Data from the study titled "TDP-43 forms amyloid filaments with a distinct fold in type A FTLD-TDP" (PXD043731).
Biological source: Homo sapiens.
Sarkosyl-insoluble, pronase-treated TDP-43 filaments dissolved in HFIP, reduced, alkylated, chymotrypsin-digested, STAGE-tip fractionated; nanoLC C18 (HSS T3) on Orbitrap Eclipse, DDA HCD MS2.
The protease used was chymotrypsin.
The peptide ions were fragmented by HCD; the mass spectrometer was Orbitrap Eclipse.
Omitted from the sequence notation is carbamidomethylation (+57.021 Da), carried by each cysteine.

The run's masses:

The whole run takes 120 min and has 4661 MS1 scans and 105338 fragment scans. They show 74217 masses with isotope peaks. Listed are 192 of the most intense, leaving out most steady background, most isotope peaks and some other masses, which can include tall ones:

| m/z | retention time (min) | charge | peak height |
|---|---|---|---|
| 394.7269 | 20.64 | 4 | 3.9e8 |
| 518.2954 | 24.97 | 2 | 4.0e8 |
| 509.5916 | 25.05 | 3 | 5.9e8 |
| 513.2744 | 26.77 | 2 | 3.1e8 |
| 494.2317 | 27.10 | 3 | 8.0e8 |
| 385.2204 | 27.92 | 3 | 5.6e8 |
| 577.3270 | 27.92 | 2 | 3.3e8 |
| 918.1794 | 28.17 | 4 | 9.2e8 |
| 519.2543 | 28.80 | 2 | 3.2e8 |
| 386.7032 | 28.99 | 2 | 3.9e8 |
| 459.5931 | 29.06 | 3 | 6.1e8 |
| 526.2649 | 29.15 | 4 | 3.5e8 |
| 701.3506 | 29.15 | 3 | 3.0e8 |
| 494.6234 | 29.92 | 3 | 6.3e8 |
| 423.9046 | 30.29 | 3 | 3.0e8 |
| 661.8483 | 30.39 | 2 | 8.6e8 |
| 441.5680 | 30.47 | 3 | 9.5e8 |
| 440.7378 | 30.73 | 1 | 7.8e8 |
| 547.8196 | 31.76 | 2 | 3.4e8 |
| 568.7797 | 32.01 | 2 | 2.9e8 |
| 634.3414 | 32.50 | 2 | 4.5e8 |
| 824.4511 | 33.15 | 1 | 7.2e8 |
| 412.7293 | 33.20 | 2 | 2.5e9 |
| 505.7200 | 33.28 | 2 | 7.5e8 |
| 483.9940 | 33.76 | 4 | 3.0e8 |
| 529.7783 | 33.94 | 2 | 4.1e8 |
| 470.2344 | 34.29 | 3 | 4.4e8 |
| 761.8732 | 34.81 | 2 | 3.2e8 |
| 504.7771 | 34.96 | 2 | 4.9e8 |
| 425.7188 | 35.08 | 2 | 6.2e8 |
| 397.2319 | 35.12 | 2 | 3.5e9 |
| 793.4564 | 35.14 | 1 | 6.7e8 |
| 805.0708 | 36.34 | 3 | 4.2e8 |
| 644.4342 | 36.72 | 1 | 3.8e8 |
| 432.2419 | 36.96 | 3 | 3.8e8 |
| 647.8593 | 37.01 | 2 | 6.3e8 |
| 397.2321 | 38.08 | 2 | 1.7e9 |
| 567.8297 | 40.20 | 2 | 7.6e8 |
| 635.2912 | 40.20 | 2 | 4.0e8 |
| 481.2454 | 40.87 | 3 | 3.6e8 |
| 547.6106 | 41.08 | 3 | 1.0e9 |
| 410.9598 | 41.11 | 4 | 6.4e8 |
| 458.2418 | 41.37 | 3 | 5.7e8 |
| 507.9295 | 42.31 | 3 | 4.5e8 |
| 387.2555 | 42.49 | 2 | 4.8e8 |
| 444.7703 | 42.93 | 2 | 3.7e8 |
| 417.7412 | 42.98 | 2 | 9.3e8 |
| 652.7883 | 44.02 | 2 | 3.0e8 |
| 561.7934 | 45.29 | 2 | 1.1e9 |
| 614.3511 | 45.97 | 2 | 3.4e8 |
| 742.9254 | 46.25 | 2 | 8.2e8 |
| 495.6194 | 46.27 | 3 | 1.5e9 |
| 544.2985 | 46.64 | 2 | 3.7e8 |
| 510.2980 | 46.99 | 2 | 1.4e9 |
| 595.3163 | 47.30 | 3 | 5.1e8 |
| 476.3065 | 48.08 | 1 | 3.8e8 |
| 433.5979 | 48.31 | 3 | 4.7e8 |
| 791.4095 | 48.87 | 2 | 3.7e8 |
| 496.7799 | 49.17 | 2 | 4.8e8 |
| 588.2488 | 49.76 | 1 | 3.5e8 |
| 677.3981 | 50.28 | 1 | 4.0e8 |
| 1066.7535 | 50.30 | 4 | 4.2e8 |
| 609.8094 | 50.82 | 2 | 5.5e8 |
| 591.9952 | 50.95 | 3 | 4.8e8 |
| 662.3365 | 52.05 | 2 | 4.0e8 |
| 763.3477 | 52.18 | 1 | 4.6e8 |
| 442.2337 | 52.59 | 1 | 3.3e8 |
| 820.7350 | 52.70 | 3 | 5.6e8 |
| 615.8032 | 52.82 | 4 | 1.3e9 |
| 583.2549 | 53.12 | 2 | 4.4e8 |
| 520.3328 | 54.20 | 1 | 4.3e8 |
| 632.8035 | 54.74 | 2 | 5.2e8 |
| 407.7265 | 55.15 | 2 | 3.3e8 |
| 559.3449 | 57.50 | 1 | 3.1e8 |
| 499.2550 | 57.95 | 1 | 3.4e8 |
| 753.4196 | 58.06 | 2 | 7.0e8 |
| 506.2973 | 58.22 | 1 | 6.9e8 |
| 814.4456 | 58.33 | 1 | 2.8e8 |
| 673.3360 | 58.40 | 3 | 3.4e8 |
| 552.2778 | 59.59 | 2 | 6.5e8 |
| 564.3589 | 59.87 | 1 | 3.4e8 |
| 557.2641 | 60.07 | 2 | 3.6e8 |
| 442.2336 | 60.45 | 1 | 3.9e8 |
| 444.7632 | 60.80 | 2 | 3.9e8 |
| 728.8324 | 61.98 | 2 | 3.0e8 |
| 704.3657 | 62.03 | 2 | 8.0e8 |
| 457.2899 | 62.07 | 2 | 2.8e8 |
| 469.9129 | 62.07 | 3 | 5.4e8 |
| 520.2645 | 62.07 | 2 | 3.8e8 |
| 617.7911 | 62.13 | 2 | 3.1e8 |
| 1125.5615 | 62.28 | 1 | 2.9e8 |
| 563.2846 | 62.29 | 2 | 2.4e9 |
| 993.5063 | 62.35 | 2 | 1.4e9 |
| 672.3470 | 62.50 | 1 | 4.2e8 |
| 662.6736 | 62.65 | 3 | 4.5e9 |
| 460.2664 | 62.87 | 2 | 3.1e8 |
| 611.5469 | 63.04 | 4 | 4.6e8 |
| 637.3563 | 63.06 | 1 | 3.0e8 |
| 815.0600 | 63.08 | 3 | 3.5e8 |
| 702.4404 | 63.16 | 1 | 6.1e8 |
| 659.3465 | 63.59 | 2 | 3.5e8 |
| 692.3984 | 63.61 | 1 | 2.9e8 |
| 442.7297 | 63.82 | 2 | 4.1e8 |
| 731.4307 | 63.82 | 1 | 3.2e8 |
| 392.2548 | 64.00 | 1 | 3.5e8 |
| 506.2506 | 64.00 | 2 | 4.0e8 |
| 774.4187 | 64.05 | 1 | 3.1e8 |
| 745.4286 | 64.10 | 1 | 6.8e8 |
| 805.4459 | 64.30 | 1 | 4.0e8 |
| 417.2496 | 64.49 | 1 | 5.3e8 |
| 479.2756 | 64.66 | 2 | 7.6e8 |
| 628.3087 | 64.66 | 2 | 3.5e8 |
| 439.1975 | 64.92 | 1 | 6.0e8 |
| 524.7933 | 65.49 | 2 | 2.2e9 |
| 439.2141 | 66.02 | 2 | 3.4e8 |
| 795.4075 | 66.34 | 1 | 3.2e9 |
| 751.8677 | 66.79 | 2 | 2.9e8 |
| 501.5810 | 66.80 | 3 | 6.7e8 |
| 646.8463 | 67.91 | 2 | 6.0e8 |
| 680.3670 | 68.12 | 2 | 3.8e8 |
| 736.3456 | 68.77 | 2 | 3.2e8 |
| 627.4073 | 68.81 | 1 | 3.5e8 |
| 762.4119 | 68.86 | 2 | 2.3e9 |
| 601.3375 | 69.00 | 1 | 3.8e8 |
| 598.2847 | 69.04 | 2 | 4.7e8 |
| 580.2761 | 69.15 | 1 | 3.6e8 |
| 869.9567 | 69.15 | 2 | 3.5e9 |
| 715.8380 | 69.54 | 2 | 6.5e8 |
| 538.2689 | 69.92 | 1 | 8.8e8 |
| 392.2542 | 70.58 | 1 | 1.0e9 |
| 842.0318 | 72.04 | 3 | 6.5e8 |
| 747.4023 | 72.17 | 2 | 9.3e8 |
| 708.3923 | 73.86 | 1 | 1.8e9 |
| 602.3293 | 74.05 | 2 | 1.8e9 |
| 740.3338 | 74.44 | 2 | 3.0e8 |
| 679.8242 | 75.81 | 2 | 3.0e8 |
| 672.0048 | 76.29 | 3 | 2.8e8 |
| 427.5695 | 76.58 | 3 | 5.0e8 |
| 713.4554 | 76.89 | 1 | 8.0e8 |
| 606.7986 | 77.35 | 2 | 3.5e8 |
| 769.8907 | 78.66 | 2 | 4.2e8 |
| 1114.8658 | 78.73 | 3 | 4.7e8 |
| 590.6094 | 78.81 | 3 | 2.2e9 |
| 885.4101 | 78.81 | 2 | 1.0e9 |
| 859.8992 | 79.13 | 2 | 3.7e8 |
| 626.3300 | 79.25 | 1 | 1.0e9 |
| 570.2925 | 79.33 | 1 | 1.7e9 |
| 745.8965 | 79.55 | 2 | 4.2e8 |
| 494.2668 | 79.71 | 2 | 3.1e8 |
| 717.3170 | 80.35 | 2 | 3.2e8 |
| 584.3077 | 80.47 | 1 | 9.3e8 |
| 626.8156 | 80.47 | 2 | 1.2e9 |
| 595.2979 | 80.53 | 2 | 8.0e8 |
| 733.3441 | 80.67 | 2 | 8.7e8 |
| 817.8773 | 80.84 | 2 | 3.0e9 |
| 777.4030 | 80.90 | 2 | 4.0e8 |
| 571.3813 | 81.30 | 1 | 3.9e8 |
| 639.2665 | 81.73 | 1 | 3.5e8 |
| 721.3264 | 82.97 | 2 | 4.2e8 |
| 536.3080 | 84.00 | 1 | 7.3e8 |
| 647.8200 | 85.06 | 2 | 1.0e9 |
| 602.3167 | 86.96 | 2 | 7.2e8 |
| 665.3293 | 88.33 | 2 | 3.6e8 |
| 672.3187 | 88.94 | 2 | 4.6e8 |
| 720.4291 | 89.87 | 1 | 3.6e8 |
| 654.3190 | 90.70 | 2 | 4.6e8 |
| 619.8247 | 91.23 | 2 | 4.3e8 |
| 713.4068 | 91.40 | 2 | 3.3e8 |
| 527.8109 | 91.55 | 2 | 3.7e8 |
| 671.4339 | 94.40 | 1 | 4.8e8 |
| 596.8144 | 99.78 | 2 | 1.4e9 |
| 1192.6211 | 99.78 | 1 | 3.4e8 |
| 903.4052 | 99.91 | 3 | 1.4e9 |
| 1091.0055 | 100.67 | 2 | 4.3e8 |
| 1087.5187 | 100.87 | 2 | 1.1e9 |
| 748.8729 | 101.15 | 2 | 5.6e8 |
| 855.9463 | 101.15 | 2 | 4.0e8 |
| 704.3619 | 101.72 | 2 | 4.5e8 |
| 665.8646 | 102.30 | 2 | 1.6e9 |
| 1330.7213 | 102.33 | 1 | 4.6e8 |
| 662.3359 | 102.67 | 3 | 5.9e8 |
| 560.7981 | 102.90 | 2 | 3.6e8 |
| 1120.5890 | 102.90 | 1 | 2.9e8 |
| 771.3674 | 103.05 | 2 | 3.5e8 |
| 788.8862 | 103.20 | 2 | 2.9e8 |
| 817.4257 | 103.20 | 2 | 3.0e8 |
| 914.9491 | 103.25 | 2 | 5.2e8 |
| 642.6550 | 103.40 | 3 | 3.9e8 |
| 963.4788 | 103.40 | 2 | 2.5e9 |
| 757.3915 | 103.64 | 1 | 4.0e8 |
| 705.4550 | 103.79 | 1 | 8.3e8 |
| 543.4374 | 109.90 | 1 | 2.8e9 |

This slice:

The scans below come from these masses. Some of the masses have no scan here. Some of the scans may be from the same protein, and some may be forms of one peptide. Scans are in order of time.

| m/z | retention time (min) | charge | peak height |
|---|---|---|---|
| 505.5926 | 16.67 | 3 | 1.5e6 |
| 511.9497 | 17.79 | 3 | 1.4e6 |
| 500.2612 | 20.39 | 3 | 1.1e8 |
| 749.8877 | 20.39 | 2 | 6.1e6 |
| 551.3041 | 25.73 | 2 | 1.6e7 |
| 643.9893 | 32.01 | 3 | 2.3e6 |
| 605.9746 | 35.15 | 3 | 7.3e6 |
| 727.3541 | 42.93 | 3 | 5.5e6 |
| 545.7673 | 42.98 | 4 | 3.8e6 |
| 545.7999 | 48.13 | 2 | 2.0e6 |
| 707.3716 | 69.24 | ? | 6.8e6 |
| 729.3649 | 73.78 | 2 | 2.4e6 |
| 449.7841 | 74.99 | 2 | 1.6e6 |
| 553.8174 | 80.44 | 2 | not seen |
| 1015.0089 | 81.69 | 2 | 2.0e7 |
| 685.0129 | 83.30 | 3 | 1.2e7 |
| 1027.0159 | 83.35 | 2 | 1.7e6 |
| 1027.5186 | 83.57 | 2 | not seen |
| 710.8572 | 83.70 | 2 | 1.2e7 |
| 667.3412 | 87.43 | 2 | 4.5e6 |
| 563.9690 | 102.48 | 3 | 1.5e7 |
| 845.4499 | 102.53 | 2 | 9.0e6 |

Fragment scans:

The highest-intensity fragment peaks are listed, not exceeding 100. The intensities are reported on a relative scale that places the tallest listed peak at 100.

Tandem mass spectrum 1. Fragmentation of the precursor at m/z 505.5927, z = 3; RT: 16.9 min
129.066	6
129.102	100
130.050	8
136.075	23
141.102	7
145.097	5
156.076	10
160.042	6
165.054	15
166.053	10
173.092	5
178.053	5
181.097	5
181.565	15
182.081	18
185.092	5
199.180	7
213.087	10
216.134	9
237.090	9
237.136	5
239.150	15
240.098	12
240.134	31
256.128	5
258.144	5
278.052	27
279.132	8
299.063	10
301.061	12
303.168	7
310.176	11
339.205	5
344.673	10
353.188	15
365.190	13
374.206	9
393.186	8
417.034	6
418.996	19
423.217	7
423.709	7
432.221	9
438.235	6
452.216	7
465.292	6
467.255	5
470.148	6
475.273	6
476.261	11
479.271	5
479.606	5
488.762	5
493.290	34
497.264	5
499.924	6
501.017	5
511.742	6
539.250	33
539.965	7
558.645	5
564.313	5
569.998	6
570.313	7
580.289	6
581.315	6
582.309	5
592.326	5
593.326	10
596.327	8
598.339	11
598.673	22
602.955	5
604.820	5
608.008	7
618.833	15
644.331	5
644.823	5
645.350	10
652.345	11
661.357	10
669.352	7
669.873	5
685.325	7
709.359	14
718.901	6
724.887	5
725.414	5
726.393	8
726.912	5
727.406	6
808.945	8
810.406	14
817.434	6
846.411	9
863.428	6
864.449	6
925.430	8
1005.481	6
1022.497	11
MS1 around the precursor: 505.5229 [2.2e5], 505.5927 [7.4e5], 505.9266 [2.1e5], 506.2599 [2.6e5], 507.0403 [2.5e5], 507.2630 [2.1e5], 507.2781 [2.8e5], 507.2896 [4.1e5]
Fragment assignments: 166.053 = y1 +M(ox) | 237.090 = y2 +A | 365.190 = y3 +K | 452.216 = y4 +S | 539.250 = y5 +S | 652.345 = y6 +I | 709.359 = y7 +G | 810.406 = y8 +T | 925.430 = y9 +D | 1022.497 = y10 +P | 511.742 = y10^2+ | 493.290 = b4 | 353.188 = b6^2+ +PD | 863.428 = b8 +TG | 432.221 = b8^2+ | 488.762 = b9^2+ +I | 173.092 = y2-CH4SO | 685.325 = y13-NH3^2+ | 239.150 = b2-H2O | 240.134 = b2-NH3 | 339.205 = b3-NH3 | 475.273 = b4-H2O | 476.261 = b4-NH3 | 344.673 = b6-NH3^2+ | 846.411 = b8-NH3 | 423.217 = b8-H2O^2+ | 423.709 = b8-NH3^2+ | 465.292 = a4 | 499.924 = p-NH3^3+ | 258.144 = internal-GIS | 303.168 = internal-SSK | 374.206 = internal-SSKA
Rank 1: KQVHPDTGISSKAM(ox)
ID confidence: 0.99

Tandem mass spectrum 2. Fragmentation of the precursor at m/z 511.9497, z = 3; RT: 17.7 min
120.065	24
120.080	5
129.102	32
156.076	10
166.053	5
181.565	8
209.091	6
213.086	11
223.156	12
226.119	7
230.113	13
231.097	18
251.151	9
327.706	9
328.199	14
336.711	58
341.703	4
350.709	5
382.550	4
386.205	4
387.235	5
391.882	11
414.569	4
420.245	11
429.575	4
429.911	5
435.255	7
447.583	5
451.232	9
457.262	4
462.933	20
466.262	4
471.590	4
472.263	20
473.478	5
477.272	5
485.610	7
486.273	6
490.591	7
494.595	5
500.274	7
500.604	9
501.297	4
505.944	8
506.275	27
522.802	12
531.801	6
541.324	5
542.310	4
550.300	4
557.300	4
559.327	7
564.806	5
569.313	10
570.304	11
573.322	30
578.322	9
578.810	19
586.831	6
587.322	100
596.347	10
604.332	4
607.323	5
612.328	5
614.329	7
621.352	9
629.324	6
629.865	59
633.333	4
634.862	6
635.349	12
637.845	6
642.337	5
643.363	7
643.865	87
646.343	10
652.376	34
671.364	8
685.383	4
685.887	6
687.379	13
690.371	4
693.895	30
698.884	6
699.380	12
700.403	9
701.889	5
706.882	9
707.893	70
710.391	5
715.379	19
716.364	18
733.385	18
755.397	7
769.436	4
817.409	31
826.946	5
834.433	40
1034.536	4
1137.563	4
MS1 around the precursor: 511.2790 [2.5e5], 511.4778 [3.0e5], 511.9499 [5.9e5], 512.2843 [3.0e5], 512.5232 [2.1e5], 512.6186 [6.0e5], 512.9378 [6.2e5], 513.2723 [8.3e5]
Fragment assignments: 120.065 = y1 +T | 646.343 = y5 | 733.385 = y6 +S | 834.433 = y7 +T | 710.391 = y12^2+ | 486.273 = b4 | 587.322 = b5 +T | 700.403 = b6 +I | 350.709 = b6^2+ | 522.802 = b9^2+ +TSR | 643.865 = b11^2+ +EI | 707.893 = b12^2+ +Q | 230.113 = y2-H2O | 231.097 = y2-NH3 | 629.324 = y5-NH3 | 715.379 = y6-H2O | 716.364 = y6-NH3 | 817.409 = y7-NH3 | 637.845 = y11-NH3^2+ | 701.889 = y12-NH3^2+ | 226.119 = b2-NH3 | 569.313 = b5-H2O | 570.304 = b5-NH3 | 341.703 = b6-H2O^2+ | 578.322 = b10-H2O^2+ | 578.810 = b10-NH3^2+ | 634.862 = b11-H2O^2+ | 635.349 = b11-NH3^2+ | 698.884 = b12-H2O^2+ | 699.380 = b12-NH3^2+ | 559.327 = a5 | 505.944 = p-H2O^3+ | 506.275 = p-NH3^3+
Rank 1: NKRSTITSREIQT
ID confidence: 0.99

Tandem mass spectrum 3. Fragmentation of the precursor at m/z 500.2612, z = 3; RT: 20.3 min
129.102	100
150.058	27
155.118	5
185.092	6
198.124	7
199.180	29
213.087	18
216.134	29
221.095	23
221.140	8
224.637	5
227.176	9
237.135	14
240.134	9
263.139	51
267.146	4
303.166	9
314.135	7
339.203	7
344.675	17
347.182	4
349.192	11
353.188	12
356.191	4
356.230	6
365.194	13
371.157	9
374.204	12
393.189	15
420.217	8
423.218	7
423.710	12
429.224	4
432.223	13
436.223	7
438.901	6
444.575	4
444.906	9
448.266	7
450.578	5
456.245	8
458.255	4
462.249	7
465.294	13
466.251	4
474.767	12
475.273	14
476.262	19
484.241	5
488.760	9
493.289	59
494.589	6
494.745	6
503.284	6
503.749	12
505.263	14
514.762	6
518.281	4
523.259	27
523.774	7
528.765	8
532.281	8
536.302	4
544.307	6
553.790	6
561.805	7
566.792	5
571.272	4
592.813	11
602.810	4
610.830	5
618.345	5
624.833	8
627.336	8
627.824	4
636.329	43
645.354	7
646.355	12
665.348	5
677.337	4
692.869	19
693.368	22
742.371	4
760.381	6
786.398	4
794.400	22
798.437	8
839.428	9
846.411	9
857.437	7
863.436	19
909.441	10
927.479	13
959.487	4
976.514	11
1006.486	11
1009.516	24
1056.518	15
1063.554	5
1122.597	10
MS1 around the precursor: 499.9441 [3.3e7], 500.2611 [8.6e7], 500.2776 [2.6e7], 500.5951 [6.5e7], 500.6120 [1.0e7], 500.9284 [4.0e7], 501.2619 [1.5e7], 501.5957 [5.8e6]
Against scan 1, the neutral mass is about 15.99 Da lighter. Recurring here: that scan's b4, b6^2+, b8, b8^2+ and b9^2+. Moved by the same mass: scan 1's y1 to 150.058, y2 to 221.095, y3 to 349.192, y4 to 436.223, y5 to 523.259.
Fragment assignments: 150.058 = y1 +M | 221.095 = y2 +A | 349.192 = y3 +K | 436.223 = y4 +S | 523.259 = y5 +S | 693.368 = y7 +GI | 347.182 = y7^2+ | 794.400 = y8 +T | 909.441 = y9 +D | 1006.486 = y10 +P | 503.749 = y10^2+ | 356.230 = b3 +KQV | 493.289 = b4 +H | 353.188 = b6^2+ +PD | 863.436 = b8 +TG | 432.223 = b8^2+ | 976.514 = b9 +I | 488.760 = b9^2+ | 1063.554 = b10 +S | 532.281 = b10^2+ | 494.745 = y10-H2O^2+ | 240.134 = b2-NH3 | 339.203 = b3-NH3 | 475.273 = b4-H2O | 476.262 = b4-NH3 | 344.675 = b6-NH3^2+ | 846.411 = b8-NH3 | 423.218 = b8-H2O^2+ | 423.710 = b8-NH3^2+ | 959.487 = b9-NH3 | 523.774 = b10-NH3^2+ | 566.792 = b11-H2O^2+ | 465.294 = a4 | 494.589 = p-NH3^3+ | 185.092 = internal-PD-CO | 198.124 = internal-SK-H2O | 213.087 = internal-PD | 216.134 = internal-SK | 237.135 = internal-VH | 303.166 = internal-SSK | 314.135 = internal-PDT | 365.194 = internal-QVH | 371.157 = internal-PDTG | 374.204 = internal-SSKA | 462.249 = internal-QVHP | 484.241 = internal-PDTGI | 571.272 = internal-PDTGIS
Rank 1: KQVHPDTGISSKAM
ID confidence: 0.99

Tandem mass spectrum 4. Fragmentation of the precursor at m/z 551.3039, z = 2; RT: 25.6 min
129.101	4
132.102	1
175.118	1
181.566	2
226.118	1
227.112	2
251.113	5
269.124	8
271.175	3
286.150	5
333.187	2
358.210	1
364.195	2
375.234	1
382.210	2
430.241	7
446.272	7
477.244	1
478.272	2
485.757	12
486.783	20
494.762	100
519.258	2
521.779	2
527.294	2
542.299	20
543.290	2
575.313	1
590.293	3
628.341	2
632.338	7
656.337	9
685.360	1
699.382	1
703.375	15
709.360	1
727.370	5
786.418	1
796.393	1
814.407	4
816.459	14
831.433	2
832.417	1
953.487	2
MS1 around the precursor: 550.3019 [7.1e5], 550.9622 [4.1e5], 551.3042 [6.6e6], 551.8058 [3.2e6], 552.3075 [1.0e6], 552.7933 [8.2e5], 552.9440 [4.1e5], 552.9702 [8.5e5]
Fragment assignments: 132.102 = y1 +L | 375.234 = y3 +SR | 446.272 = y4 +A | 575.313 = y5 +E | 632.338 = y6 +G | 703.375 = y7 +A | 816.459 = y8 +I | 486.783 = y9^2+ +R | 286.150 = b2 +ER | 527.294 = b5 +IAG | 656.337 = b6 +E | 727.370 = b7 +A | 364.195 = b7^2+ | 814.407 = b8 +S | 485.757 = b9^2+ +R | 271.175 = y2-NH3 | 358.210 = y3-NH3 | 685.360 = y7-H2O | 478.272 = y9-NH3^2+ | 269.124 = b2-NH3 | 382.210 = b3-NH3 | 709.360 = b7-H2O | 796.393 = b8-H2O | 953.487 = b9-NH3 | 477.244 = b9-NH3^2+ | 628.341 = a6 | 699.382 = a7 | 542.299 = p-H2O^2+
Rank 1: ERIAGEASRL
ID confidence: 0.99

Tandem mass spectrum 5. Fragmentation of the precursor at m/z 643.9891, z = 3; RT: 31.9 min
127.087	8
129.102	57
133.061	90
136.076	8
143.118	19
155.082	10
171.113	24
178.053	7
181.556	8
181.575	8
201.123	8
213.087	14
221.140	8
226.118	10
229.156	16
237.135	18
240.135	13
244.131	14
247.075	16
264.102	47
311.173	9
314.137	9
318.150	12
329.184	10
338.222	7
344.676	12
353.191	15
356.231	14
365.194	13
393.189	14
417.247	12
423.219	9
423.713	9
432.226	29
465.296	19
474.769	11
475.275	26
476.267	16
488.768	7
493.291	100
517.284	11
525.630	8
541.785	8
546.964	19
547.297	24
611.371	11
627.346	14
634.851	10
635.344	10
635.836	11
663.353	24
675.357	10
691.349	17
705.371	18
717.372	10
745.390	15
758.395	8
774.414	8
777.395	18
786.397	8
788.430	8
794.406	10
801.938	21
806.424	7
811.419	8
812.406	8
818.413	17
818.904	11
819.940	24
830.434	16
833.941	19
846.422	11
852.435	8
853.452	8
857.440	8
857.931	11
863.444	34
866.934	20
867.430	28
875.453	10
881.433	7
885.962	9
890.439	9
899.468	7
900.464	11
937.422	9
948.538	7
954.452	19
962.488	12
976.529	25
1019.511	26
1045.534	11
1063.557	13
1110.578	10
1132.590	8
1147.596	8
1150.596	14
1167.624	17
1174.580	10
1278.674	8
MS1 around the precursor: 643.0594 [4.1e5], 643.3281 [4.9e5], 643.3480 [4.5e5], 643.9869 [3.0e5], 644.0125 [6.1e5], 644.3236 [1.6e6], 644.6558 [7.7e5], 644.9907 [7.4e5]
Against scan 1, the neutral mass is about 415.19 Da heavier. The peaks in common include that scan's b4, b6^2+, b8, b8^2+ and b9^2+. Moved by the same mass: scan 1's y5 to 954.452 (y9 here).
Fragment assignments: 133.061 = y1 +N | 264.102 = y2 +M | 954.452 = y9 | 356.231 = b3 +KQV | 493.291 = b4 +H | 705.371 = b6 +PD | 353.191 = b6^2+ | 806.424 = b7 +T | 863.444 = b8 +G | 432.226 = b8^2+ | 976.529 = b9 +I | 488.768 = b9^2+ | 1063.557 = b10 +S | 1150.596 = b11 +S | 1278.674 = b12 +K | 777.395 = b15^2+ +AM(ox)G | 833.941 = b16^2+ +I | 899.468 = b17^2+ +M | 247.075 = y2-NH3 | 937.422 = y9-NH3 | 240.135 = b2-NH3 | 338.222 = b3-H2O | 475.275 = b4-H2O | 476.267 = b4-NH3 | 344.676 = b6-NH3^2+ | 846.422 = b8-NH3 | 423.219 = b8-H2O^2+ | 423.713 = b8-NH3^2+ | 1132.590 = b11-H2O | 465.296 = a4 | 948.538 = a9 | 143.118 = internal-GI-CO | 171.113 = internal-GI | 201.123 = internal-IS | 213.087 = internal-PD | 237.135 = internal-VH | 314.137 = internal-PDT | 318.150 = internal-M(ox)GI | 365.194 = internal-QVH
Rank 1: KQVHPDTGISSKAM(ox)GIMN
ID confidence: 0.99

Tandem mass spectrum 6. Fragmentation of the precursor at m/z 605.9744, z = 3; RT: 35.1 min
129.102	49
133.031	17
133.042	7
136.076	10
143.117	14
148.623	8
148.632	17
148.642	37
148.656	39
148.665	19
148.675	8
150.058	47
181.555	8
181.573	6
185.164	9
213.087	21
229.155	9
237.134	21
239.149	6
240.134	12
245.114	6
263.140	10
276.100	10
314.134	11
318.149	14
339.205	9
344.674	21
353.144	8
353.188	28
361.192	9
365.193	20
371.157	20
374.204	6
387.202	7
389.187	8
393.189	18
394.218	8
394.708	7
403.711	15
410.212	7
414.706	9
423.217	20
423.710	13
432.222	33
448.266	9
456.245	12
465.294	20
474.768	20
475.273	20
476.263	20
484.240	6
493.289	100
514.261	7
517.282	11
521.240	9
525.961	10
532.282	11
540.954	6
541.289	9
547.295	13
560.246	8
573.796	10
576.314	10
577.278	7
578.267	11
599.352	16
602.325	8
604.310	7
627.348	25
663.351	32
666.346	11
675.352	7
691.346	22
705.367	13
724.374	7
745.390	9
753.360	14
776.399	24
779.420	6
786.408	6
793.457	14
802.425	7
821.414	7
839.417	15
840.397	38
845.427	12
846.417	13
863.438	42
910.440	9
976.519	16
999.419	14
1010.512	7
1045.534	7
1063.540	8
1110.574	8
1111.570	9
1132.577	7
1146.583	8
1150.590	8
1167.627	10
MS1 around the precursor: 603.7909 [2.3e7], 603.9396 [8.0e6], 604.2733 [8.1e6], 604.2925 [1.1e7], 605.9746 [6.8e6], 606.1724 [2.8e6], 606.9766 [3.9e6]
Compared with scan 5, this peptide measures about 114.04 Da lighter. Recurring here: that scan's b4, b6, b6^2+, b8, b8^2+, b9, b10 and b11. Shifted by that mass: that scan's y2 to 150.058 (y1 here), y9 to 840.397 (y8 here).
Fragment assignments: 150.058 = y1 +M | 263.140 = y2 +I | 753.360 = y7 | 840.397 = y8 +S | 1010.512 = y10 +GI | 493.289 = b4 | 705.367 = b6 +PD | 353.188 = b6^2+ | 403.711 = b7^2+ +T | 863.438 = b8 +G | 432.222 = b8^2+ | 976.519 = b9 +I | 1063.540 = b10 +S | 532.282 = b10^2+ | 1150.590 = b11 +S | 776.399 = y8-CH4SO | 239.149 = b2-H2O | 240.134 = b2-NH3 | 339.205 = b3-NH3 | 475.273 = b4-H2O | 476.263 = b4-NH3 | 344.674 = b6-NH3^2+ | 394.708 = b7-H2O^2+ | 845.427 = b8-H2O | 846.417 = b8-NH3 | 423.217 = b8-H2O^2+ | 423.710 = b8-NH3^2+ | 1045.534 = b10-H2O | 1132.577 = b11-H2O | 465.294 = a4 | 276.100 = internal-AM(ox)G | 314.134 = internal-PDT | 318.149 = internal-M(ox)GI | 365.193 = internal-QVH | 371.157 = internal-PDTG | 374.204 = internal-SSKA | 389.187 = internal-AM(ox)GI | 484.240 = internal-PDTGI
Rank 1: KQVHPDTGISSKAM(ox)GIM
ID confidence: 0.99

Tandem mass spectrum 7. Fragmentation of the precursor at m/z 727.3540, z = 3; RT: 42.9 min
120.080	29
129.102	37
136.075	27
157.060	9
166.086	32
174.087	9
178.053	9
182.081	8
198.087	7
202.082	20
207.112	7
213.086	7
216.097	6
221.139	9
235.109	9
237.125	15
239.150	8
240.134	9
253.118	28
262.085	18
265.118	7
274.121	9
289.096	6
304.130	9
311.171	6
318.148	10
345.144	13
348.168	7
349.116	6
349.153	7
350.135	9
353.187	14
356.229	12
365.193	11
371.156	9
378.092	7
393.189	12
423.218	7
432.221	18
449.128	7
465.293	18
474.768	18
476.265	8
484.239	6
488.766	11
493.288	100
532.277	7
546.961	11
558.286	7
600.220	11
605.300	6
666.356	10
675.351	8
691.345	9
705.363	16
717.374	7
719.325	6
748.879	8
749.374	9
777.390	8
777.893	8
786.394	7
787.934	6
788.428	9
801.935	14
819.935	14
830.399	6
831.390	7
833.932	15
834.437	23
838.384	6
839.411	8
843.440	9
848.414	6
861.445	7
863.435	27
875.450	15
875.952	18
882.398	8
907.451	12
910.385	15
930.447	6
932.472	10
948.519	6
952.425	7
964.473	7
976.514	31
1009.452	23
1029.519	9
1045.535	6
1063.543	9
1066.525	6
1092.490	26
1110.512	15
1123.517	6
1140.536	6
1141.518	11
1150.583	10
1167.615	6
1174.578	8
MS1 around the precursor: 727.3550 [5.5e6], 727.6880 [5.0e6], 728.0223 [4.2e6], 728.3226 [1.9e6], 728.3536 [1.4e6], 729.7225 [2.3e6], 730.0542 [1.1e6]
Compared with scan 5, this peptide measures about 250.09 Da heavier. Shared peaks include scan 5's b8, b8^2+, b9, b9^2+, b10, b11, b15^2+ and b16^2+.
Fragment assignments: 166.086 = y1 +F | 253.118 = y2 +S | 356.229 = b3 +KQV | 493.288 = b4 +H | 705.363 = b6 +PD | 353.187 = b6^2+ | 863.435 = b8 +TG | 432.221 = b8^2+ | 976.514 = b9 +I | 488.766 = b9^2+ | 1063.543 = b10 +S | 532.277 = b10^2+ | 1150.583 = b11 +S | 748.879 = b14^2+ +KAM(ox) | 777.390 = b15^2+ +G | 833.932 = b16^2+ +I | 907.451 = b17^2+ +M(ox) | 964.473 = b18^2+ +N | 235.109 = y2-H2O | 349.153 = y3-H2O | 350.135 = y3-NH3 | 1140.536 = y11-CH4SO | 239.150 = b2-H2O | 240.134 = b2-NH3 | 120.080 = b2-H2O^2+ | 476.265 = b4-NH3 | 423.218 = b8-H2O^2+ | 1045.535 = b10-H2O | 666.356 = b13-H2O^2+ | 465.293 = a4 | 948.519 = a9 | 318.148 = internal-M(ox)GI | 349.116 = internal-M(ox)NS | 365.193 = internal-QVH | 371.156 = internal-PDTG | 484.239 = internal-PDTGI | 777.893 = b15^2+ M+1 | 834.437 = b16^2+ M+1
Rank 1: KQVHPDTGISSKAM(ox)GIM(ox)NSF
ID confidence: 0.99

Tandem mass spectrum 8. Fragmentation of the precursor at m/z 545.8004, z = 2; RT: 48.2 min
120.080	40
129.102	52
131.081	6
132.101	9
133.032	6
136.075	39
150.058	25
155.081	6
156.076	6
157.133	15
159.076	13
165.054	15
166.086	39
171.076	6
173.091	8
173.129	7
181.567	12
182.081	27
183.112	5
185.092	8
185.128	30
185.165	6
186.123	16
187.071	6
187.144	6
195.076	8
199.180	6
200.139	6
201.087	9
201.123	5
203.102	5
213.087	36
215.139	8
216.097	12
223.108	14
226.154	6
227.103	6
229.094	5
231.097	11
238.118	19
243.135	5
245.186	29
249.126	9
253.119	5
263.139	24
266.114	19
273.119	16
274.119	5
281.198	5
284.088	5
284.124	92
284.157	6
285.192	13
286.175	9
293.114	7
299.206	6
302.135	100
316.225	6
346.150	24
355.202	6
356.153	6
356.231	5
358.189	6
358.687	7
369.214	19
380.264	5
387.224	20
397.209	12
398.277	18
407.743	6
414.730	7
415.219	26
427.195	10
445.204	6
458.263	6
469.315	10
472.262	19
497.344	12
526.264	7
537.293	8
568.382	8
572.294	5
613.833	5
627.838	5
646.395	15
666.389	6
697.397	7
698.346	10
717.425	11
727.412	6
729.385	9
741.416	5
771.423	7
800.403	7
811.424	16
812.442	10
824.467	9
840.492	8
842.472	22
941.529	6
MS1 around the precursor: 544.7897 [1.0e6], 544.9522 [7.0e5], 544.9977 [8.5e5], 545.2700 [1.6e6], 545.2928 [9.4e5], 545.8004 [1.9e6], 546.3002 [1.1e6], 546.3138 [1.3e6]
Fragment assignments: 150.058 = y1 +M | 249.126 = y2 +V | 646.395 = y6 | 717.425 = y7 +A | 159.076 = b2 +TG | 273.119 = b3 +N | 445.204 = b5 +TA | 729.385 = b8 +VGK | 842.472 = b9 +I | 356.153 = b4-H2O | 427.195 = b5-H2O | 526.264 = b6-H2O | 824.467 = b9-H2O | 131.081 = a2
Rank 1: TGNTAVGKIVM
ID confidence: 0.90

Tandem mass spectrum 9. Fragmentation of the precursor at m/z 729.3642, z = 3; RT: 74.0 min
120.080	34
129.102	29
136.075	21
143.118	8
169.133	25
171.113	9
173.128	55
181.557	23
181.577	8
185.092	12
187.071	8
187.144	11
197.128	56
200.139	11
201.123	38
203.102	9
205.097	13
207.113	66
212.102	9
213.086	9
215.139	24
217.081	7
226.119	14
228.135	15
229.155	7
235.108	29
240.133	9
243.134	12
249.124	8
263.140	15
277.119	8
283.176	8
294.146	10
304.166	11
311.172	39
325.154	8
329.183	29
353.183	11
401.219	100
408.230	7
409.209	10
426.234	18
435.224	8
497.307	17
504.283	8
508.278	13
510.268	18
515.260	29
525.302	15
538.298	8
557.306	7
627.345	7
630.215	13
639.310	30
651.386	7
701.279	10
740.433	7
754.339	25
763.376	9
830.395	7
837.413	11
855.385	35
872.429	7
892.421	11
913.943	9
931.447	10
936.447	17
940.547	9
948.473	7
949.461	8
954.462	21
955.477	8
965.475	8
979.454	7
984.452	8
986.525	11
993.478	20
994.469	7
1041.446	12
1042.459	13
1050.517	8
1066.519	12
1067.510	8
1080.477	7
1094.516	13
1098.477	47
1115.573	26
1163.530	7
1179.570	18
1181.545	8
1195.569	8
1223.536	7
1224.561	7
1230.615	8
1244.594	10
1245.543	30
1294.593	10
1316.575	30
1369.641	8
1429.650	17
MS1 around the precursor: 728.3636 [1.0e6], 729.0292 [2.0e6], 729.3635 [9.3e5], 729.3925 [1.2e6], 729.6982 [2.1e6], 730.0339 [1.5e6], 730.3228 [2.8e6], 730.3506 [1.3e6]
Fragment assignments: 510.268 = y4 | 639.310 = y5 +E | 754.339 = y6 +D | 855.385 = y7 +T | 1041.446 = y9 +GE | 1098.477 = y10 +G | 1245.543 = y11 +F | 1316.575 = y12 +A | 1429.650 = y13 +I | 936.447 = y17^2+ | 201.123 = b2 +SL | 940.547 = b9 | 1080.477 = y10-H2O | 173.128 = a2 | 120.080 = imm. F | 136.075 = imm. Y | 1042.459 = y9 M+1
Rank 1: SLLEGQKIAFGGETDEATRY as its M+1 isotope
ID confidence: 0.99

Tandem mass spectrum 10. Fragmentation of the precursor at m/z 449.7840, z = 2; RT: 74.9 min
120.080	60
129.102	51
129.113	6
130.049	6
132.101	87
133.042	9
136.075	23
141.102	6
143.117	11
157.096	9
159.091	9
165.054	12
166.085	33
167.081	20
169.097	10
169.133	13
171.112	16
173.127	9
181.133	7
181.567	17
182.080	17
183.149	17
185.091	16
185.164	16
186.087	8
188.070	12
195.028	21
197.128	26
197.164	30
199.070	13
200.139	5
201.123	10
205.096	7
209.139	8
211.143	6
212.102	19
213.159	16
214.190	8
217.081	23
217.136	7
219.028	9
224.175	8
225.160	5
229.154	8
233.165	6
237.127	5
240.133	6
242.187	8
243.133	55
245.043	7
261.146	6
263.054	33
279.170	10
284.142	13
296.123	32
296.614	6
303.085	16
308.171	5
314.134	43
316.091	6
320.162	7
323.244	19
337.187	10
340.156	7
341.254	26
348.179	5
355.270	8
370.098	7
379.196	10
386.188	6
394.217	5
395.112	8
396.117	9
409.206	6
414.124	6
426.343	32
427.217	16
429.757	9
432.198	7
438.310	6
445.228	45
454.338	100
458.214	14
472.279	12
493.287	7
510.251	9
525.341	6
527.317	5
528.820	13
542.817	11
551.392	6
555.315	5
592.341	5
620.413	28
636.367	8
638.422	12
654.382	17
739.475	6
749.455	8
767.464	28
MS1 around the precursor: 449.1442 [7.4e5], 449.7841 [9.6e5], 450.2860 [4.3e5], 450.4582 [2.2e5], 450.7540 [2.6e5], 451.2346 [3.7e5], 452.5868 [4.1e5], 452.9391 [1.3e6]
Fragment assignments: 132.101 = y1 +L | 261.146 = y2 +E | 348.179 = y3 +S | 445.228 = y4 +P | 242.187 = b2 +KL | 341.254 = b3 +V | 454.338 = b4 +I | 551.392 = b5 +P | 638.422 = b6 +S | 767.464 = b7 +E | 243.133 = y2-H2O | 427.217 = y4-H2O | 224.175 = b2-H2O | 225.160 = b2-NH3 | 323.244 = b3-H2O | 620.413 = b6-H2O | 749.455 = b7-H2O | 214.190 = a2 | 426.343 = a4 | 739.475 = a7 | 296.123 = internal-PSE-H2O | 314.134 = internal-PSE
Rank 1: KLVIPSEL
ID confidence: 0.90

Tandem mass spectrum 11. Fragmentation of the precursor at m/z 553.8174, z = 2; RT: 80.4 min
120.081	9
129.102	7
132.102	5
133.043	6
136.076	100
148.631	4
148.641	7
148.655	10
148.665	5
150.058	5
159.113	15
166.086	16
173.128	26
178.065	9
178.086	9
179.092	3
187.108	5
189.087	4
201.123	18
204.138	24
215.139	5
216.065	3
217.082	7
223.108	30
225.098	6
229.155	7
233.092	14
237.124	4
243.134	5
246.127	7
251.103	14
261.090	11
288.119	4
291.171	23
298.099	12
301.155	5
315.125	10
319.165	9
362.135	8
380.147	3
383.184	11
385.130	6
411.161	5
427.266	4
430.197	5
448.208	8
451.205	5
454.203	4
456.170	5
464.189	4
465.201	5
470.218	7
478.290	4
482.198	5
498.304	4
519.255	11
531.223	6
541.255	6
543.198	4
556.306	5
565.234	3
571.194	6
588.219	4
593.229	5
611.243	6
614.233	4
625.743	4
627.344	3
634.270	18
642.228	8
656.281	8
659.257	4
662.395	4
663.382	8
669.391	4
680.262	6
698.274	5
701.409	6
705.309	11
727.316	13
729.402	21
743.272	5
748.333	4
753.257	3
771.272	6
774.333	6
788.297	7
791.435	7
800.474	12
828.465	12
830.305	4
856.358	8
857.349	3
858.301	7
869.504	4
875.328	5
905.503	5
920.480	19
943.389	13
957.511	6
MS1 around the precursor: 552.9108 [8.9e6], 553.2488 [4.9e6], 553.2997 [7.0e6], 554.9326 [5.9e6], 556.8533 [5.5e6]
Fragment assignments: 166.086 = y1 +F | 237.124 = y2 +A | 663.382 = y6 | 905.503 = y8 +LE | 201.123 = b2 +SL | 869.504 = b8 | 173.128 = a2 | 120.081 = imm. F
Rank 1: SLLEGQKIAF as its M+1 isotope
ID confidence: 0.40

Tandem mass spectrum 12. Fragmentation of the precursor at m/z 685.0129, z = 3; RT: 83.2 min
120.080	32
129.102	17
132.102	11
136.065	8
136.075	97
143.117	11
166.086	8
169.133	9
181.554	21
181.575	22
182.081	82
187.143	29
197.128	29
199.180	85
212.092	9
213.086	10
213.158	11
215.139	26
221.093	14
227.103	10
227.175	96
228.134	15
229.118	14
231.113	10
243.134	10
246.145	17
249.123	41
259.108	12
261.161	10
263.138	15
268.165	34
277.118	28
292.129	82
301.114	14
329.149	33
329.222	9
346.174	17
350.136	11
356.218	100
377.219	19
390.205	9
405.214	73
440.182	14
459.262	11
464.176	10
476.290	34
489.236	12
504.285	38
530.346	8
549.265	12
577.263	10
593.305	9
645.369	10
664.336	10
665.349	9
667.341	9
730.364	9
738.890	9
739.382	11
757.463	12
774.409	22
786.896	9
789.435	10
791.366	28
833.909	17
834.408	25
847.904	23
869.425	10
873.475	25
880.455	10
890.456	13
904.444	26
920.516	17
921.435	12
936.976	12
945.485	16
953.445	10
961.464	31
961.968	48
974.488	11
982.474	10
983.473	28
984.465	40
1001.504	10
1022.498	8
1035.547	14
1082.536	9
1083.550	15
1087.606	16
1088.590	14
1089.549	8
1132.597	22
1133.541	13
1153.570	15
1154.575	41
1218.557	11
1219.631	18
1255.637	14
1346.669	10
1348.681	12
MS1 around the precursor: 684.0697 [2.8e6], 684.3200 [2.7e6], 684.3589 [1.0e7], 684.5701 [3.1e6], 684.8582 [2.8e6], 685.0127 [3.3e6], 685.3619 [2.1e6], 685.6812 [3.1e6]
Fragment assignments: 132.102 = y1 +L | 246.145 = y2 +N | 757.463 = y6 | 920.516 = y7 +Y | 1035.547 = y8 +D | 1132.597 = y9 +P | 1219.631 = y10 +S | 1348.681 = y11 +E | 738.890 = y12^2+ +K | 945.485 = y16^2+ | 221.093 = b2 +YG | 350.136 = b3 +E | 464.176 = b4 +N | 577.263 = b5 +I | 834.408 = b7 +KE | 921.435 = b8 +S | 791.366 = b13^2+ | 847.904 = b14^2+ +I | 904.444 = b15^2+ +I | 961.464 = b16^2+ +N | 228.134 = y2-H2O | 229.118 = y2-NH3 | 730.364 = y12-NH3^2+ | 936.976 = y16-NH3^2+ | 549.265 = a5 | 301.114 = internal-GEN | 136.075 = imm. Y | 961.968 = b16^2+ M+1
Rank 1: YGENIKESPDYERIINL
ID confidence: 0.99

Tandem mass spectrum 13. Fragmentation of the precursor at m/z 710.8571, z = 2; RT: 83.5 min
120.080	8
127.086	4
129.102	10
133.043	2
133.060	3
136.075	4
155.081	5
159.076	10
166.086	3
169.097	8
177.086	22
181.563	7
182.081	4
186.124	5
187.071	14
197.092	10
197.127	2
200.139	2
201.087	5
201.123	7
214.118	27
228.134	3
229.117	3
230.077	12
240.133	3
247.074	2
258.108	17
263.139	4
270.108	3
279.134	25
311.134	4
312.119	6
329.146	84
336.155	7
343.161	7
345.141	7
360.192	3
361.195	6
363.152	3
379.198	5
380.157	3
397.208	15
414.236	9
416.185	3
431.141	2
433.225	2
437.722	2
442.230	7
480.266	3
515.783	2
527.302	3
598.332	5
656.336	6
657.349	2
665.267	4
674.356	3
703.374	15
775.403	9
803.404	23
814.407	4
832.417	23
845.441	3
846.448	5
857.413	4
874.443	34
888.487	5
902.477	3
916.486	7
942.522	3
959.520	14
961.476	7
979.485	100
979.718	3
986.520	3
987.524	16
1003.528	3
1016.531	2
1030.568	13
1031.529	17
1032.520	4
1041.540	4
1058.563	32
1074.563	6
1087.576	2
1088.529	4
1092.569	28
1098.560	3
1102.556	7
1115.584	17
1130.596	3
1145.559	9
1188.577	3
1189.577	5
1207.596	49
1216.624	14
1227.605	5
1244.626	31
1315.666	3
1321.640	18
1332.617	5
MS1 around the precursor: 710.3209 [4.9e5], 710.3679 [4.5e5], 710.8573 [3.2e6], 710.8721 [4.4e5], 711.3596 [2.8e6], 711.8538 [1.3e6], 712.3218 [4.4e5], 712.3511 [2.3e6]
Fragment assignments: 177.086 = y2 +AS | 363.152 = y4 +GE | 703.374 = y7 +RIA | 832.417 = y8 +E | 979.485 = y9 +F | 1092.569 = y10 +I | 1207.596 = y11 +D | 1321.640 = y12 +N | 214.118 = b2 +VN | 329.146 = b3 +D | 442.230 = b4 +I | 874.443 = b7 +FER | 437.722 = b7^2+ | 987.524 = b8 +I | 1058.563 = b9 +A | 1115.584 = b10 +G | 1244.626 = b11 +E | 1315.666 = b12 +A | 159.076 = y2-H2O | 345.141 = y4-H2O | 814.407 = y8-H2O | 961.476 = y9-H2O | 1074.563 = y10-H2O | 1189.577 = y11-H2O | 197.092 = b2-NH3 | 311.134 = b3-H2O | 312.119 = b3-NH3 | 857.413 = b7-NH3 | 1041.540 = b9-NH3 | 1098.560 = b10-NH3 | 1227.605 = b11-NH3 | 186.124 = a2 | 414.236 = a4 | 846.448 = a7 | 1030.568 = a9 | 187.071 = internal-GE | 201.087 = internal-EA | 201.123 = internal-DI-CO | 229.117 = internal-DI | 230.077 = internal-ND | 258.108 = internal-AGE | 343.161 = internal-NDI | 120.080 = imm. F
Rank 1: VNDIFERIAGEAS
ID confidence: 0.99

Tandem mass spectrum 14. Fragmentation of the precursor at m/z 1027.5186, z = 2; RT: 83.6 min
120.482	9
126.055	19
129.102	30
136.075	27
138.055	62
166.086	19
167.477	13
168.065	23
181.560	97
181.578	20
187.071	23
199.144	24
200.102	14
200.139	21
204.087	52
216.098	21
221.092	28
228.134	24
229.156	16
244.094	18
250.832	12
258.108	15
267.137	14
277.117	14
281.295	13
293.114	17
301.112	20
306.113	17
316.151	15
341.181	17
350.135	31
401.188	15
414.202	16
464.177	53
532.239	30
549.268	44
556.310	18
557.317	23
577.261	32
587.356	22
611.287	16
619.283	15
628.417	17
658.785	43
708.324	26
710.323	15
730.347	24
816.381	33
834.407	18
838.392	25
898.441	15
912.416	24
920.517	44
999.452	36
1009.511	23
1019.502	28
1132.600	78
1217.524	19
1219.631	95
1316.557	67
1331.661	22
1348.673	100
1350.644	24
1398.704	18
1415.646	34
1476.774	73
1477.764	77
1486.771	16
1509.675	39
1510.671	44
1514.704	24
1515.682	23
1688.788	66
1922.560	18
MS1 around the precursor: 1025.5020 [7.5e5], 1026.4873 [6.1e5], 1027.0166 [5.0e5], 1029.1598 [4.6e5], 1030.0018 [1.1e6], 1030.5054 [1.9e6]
Fragment assignments: 628.417 = y5 | 920.517 = y7 +YE | 1132.600 = y9 +PD | 1219.631 = y10 +S | 1348.673 = y11 +E | 1476.774 = y12 +K | 221.092 = b2 +YG | 350.135 = b3 +E | 464.177 = b4 +N | 577.261 = b5 +I | 834.407 = b7 +KE | 228.134 = y2-H2O | 549.268 = a5 | 301.112 = internal-GEN | 136.075 = imm. Y
Rank 1: YGENIKESPDYERIINL as its M+1 isotope
ID confidence: 0.99

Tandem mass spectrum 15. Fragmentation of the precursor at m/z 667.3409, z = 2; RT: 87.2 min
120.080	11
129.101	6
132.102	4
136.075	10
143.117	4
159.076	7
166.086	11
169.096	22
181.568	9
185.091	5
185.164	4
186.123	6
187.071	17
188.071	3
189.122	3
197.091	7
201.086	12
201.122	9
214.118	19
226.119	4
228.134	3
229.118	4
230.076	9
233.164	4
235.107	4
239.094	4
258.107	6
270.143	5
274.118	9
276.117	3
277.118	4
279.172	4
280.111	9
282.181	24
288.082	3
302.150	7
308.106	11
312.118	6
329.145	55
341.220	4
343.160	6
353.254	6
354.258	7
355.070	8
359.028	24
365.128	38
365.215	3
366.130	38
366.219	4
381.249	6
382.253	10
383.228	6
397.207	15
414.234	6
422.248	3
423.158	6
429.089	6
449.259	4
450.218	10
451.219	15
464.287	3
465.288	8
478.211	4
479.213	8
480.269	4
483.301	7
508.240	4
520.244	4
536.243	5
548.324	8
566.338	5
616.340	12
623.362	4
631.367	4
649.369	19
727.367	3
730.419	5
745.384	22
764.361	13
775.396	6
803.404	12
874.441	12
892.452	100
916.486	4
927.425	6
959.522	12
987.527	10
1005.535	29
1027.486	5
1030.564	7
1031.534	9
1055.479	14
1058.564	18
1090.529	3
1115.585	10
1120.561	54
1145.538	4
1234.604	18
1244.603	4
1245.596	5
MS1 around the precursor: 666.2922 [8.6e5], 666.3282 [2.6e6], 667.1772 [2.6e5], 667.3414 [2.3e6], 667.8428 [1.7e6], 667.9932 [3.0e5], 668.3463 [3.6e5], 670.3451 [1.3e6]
Relative to scan 13, the neutral mass is about 87.03 Da lighter. Shared peaks include scan 13's b2, b3, b7, b8, b9 and b10. Moved by the same mass: that scan's y4 to 276.117 (y3 here), y7 to 616.340 (y6 here), y8 to 745.384 (y7 here), y9 to 892.452 (y8 here), y10 to 1005.535 (y9 here).
Fragment assignments: 276.117 = y3 +GEA | 616.340 = y6 +RIA | 745.384 = y7 +E | 892.452 = y8 +F | 1005.535 = y9 +I | 1120.561 = y10 +D | 1234.604 = y11 +N | 214.118 = b2 +VN | 329.145 = b3 +D | 874.441 = b7 | 987.527 = b8 +I | 1058.564 = b9 +A | 1115.585 = b10 +G | 201.086 = y2-H2O | 258.107 = y3-H2O | 727.367 = y7-H2O | 197.091 = b2-NH3 | 312.118 = b3-NH3 | 186.123 = a2 | 1030.564 = a9 | 343.160 = internal-NDI | 120.080 = imm. F
Rank 1: VNDIFERIAGEA
ID confidence: 0.99

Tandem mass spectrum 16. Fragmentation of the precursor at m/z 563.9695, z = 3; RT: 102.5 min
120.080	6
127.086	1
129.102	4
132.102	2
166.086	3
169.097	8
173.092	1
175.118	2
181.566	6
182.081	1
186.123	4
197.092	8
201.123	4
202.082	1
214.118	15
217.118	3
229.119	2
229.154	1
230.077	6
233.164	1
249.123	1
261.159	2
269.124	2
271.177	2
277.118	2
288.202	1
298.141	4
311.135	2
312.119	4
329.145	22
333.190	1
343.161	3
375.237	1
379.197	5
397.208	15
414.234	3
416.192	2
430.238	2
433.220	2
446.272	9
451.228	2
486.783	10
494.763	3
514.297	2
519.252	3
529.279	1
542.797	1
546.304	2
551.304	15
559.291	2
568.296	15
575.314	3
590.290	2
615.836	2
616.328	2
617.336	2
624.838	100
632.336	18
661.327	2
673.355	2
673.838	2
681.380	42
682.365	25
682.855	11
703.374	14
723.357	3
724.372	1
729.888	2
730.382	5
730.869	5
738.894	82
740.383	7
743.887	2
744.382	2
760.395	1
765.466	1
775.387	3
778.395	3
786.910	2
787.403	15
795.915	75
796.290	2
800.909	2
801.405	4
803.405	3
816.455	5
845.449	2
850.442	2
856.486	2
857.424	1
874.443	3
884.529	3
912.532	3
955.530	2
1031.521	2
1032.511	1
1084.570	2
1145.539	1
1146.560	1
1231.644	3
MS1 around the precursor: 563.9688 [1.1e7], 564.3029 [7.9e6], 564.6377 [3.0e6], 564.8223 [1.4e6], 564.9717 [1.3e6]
Relative to scan 13, the neutral mass is about 269.19 Da heavier. Shared peaks include scan 13's b2, b3 and b7. Moved by the same mass: that scan's y2 to 446.272 (y4 here), y4 to 632.336 (y6 here).
Fragment assignments: 132.102 = y1 +L | 288.202 = y2 +R | 375.237 = y3 +S | 446.272 = y4 +A | 575.314 = y5 +E | 632.336 = y6 +G | 703.374 = y7 +A | 816.455 = y8 +I | 486.783 = y9^2+ +R | 551.304 = y10^2+ +E | 624.838 = y11^2+ +F | 681.380 = y12^2+ +I | 738.894 = y13^2+ +D | 795.915 = y14^2+ +N | 214.118 = b2 +VN | 329.145 = b3 +D | 874.443 = b7 | 271.177 = y2-NH3 | 955.530 = y9-NH3 | 1084.570 = y10-NH3 | 1231.644 = y11-NH3 | 615.836 = y11-H2O^2+ | 616.328 = y11-NH3^2+ | 729.888 = y13-H2O^2+ | 730.382 = y13-NH3^2+ | 786.910 = y14-H2O^2+ | 787.403 = y14-NH3^2+ | 197.092 = b2-NH3 | 311.135 = b3-H2O | 312.119 = b3-NH3 | 186.123 = a2 | 845.449 = p^2+ | 201.123 = internal-DI-CO | 202.082 = internal-ND-CO | 229.119 = internal-DI | 230.077 = internal-ND | 233.164 = internal-IF-CO | 249.123 = internal-FE-CO | 261.159 = internal-IF | 277.118 = internal-FE | 343.161 = internal-NDI | 433.220 = internal-FER | 546.304 = internal-IFER | 120.080 = imm. F
Rank 1: VNDIFERIAGEASRL
ID confidence: 0.99

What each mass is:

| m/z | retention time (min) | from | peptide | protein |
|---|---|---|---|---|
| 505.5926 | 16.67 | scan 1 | KQVHPDTGISSKAM(ox) | H2BC5 (or a close relative) |
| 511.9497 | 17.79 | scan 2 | NKRSTITSREIQT | H2BC5 (or a close relative) |
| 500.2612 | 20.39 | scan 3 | KQVHPDTGISSKAM | H2BC5 (or a close relative) |
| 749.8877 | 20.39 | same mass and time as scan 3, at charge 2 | KQVHPDTGISSKAM | H2BC5 (or a close relative) |
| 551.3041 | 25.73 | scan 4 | ERIAGEASRL | H2BC5 (or a close relative) |
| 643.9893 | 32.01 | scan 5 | KQVHPDTGISSKAM(ox)GIMN | H2BC5 (or a close relative) |
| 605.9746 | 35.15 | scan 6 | KQVHPDTGISSKAM(ox)GIM | H2BC5 (or a close relative) |
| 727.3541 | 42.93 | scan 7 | KQVHPDTGISSKAM(ox)GIM(ox)NSF | H2BC5 (or a close relative) |
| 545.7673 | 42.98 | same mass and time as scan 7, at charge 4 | KQVHPDTGISSKAM(ox)GIM(ox)NSF | H2BC5 (or a close relative) |
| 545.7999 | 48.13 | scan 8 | TGNTAVGKIVM | ALDH3A2 |
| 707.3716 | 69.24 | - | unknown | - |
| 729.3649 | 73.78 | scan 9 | SLLEGQKIAFGGETDEATRY as its M+1 isotope | ALDH3A2 |
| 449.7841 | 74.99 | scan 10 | KLVIPSEL | - |
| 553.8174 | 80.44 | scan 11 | SLLEGQKIAF as its M+1 isotope (only a guess) | ALDH3A2, if the peptide is right |
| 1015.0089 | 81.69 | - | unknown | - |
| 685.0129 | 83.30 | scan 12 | YGENIKESPDYERIINL | ALDH3A2 |
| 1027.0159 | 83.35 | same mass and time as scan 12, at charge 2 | YGENIKESPDYERIINL | ALDH3A2 |
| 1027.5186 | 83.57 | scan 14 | YGENIKESPDYERIINL as its M+1 isotope | ALDH3A2 |
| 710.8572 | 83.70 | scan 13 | VNDIFERIAGEAS | H2BC5 (or a close relative) |
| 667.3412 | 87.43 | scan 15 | VNDIFERIAGEA | H2BC5 (or a close relative) |
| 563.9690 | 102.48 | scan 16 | VNDIFERIAGEASRL | H2BC5 (or a close relative) |
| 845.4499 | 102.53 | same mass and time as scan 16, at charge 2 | VNDIFERIAGEASRL | H2BC5 (or a close relative) |

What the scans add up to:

- Scans 1, 2, 3, 4, 5, 6, 7, 13, 15 and 16: 9 peptides of Histone H2B type 1-D (H2BC5, P58876). These scans cover residues 47-81 and 85-97 of its 126 residues. Each could also come from a close relative.
- Scans 8, 9, 12 and 14: 3 peptides of Aldehyde dehydrogenase family 3 member A2 (ALDH3A2, P51648). These scans cover residues 184-194, 269-285 and 293-312 of its 485 residues. Scan 11 may belong here too.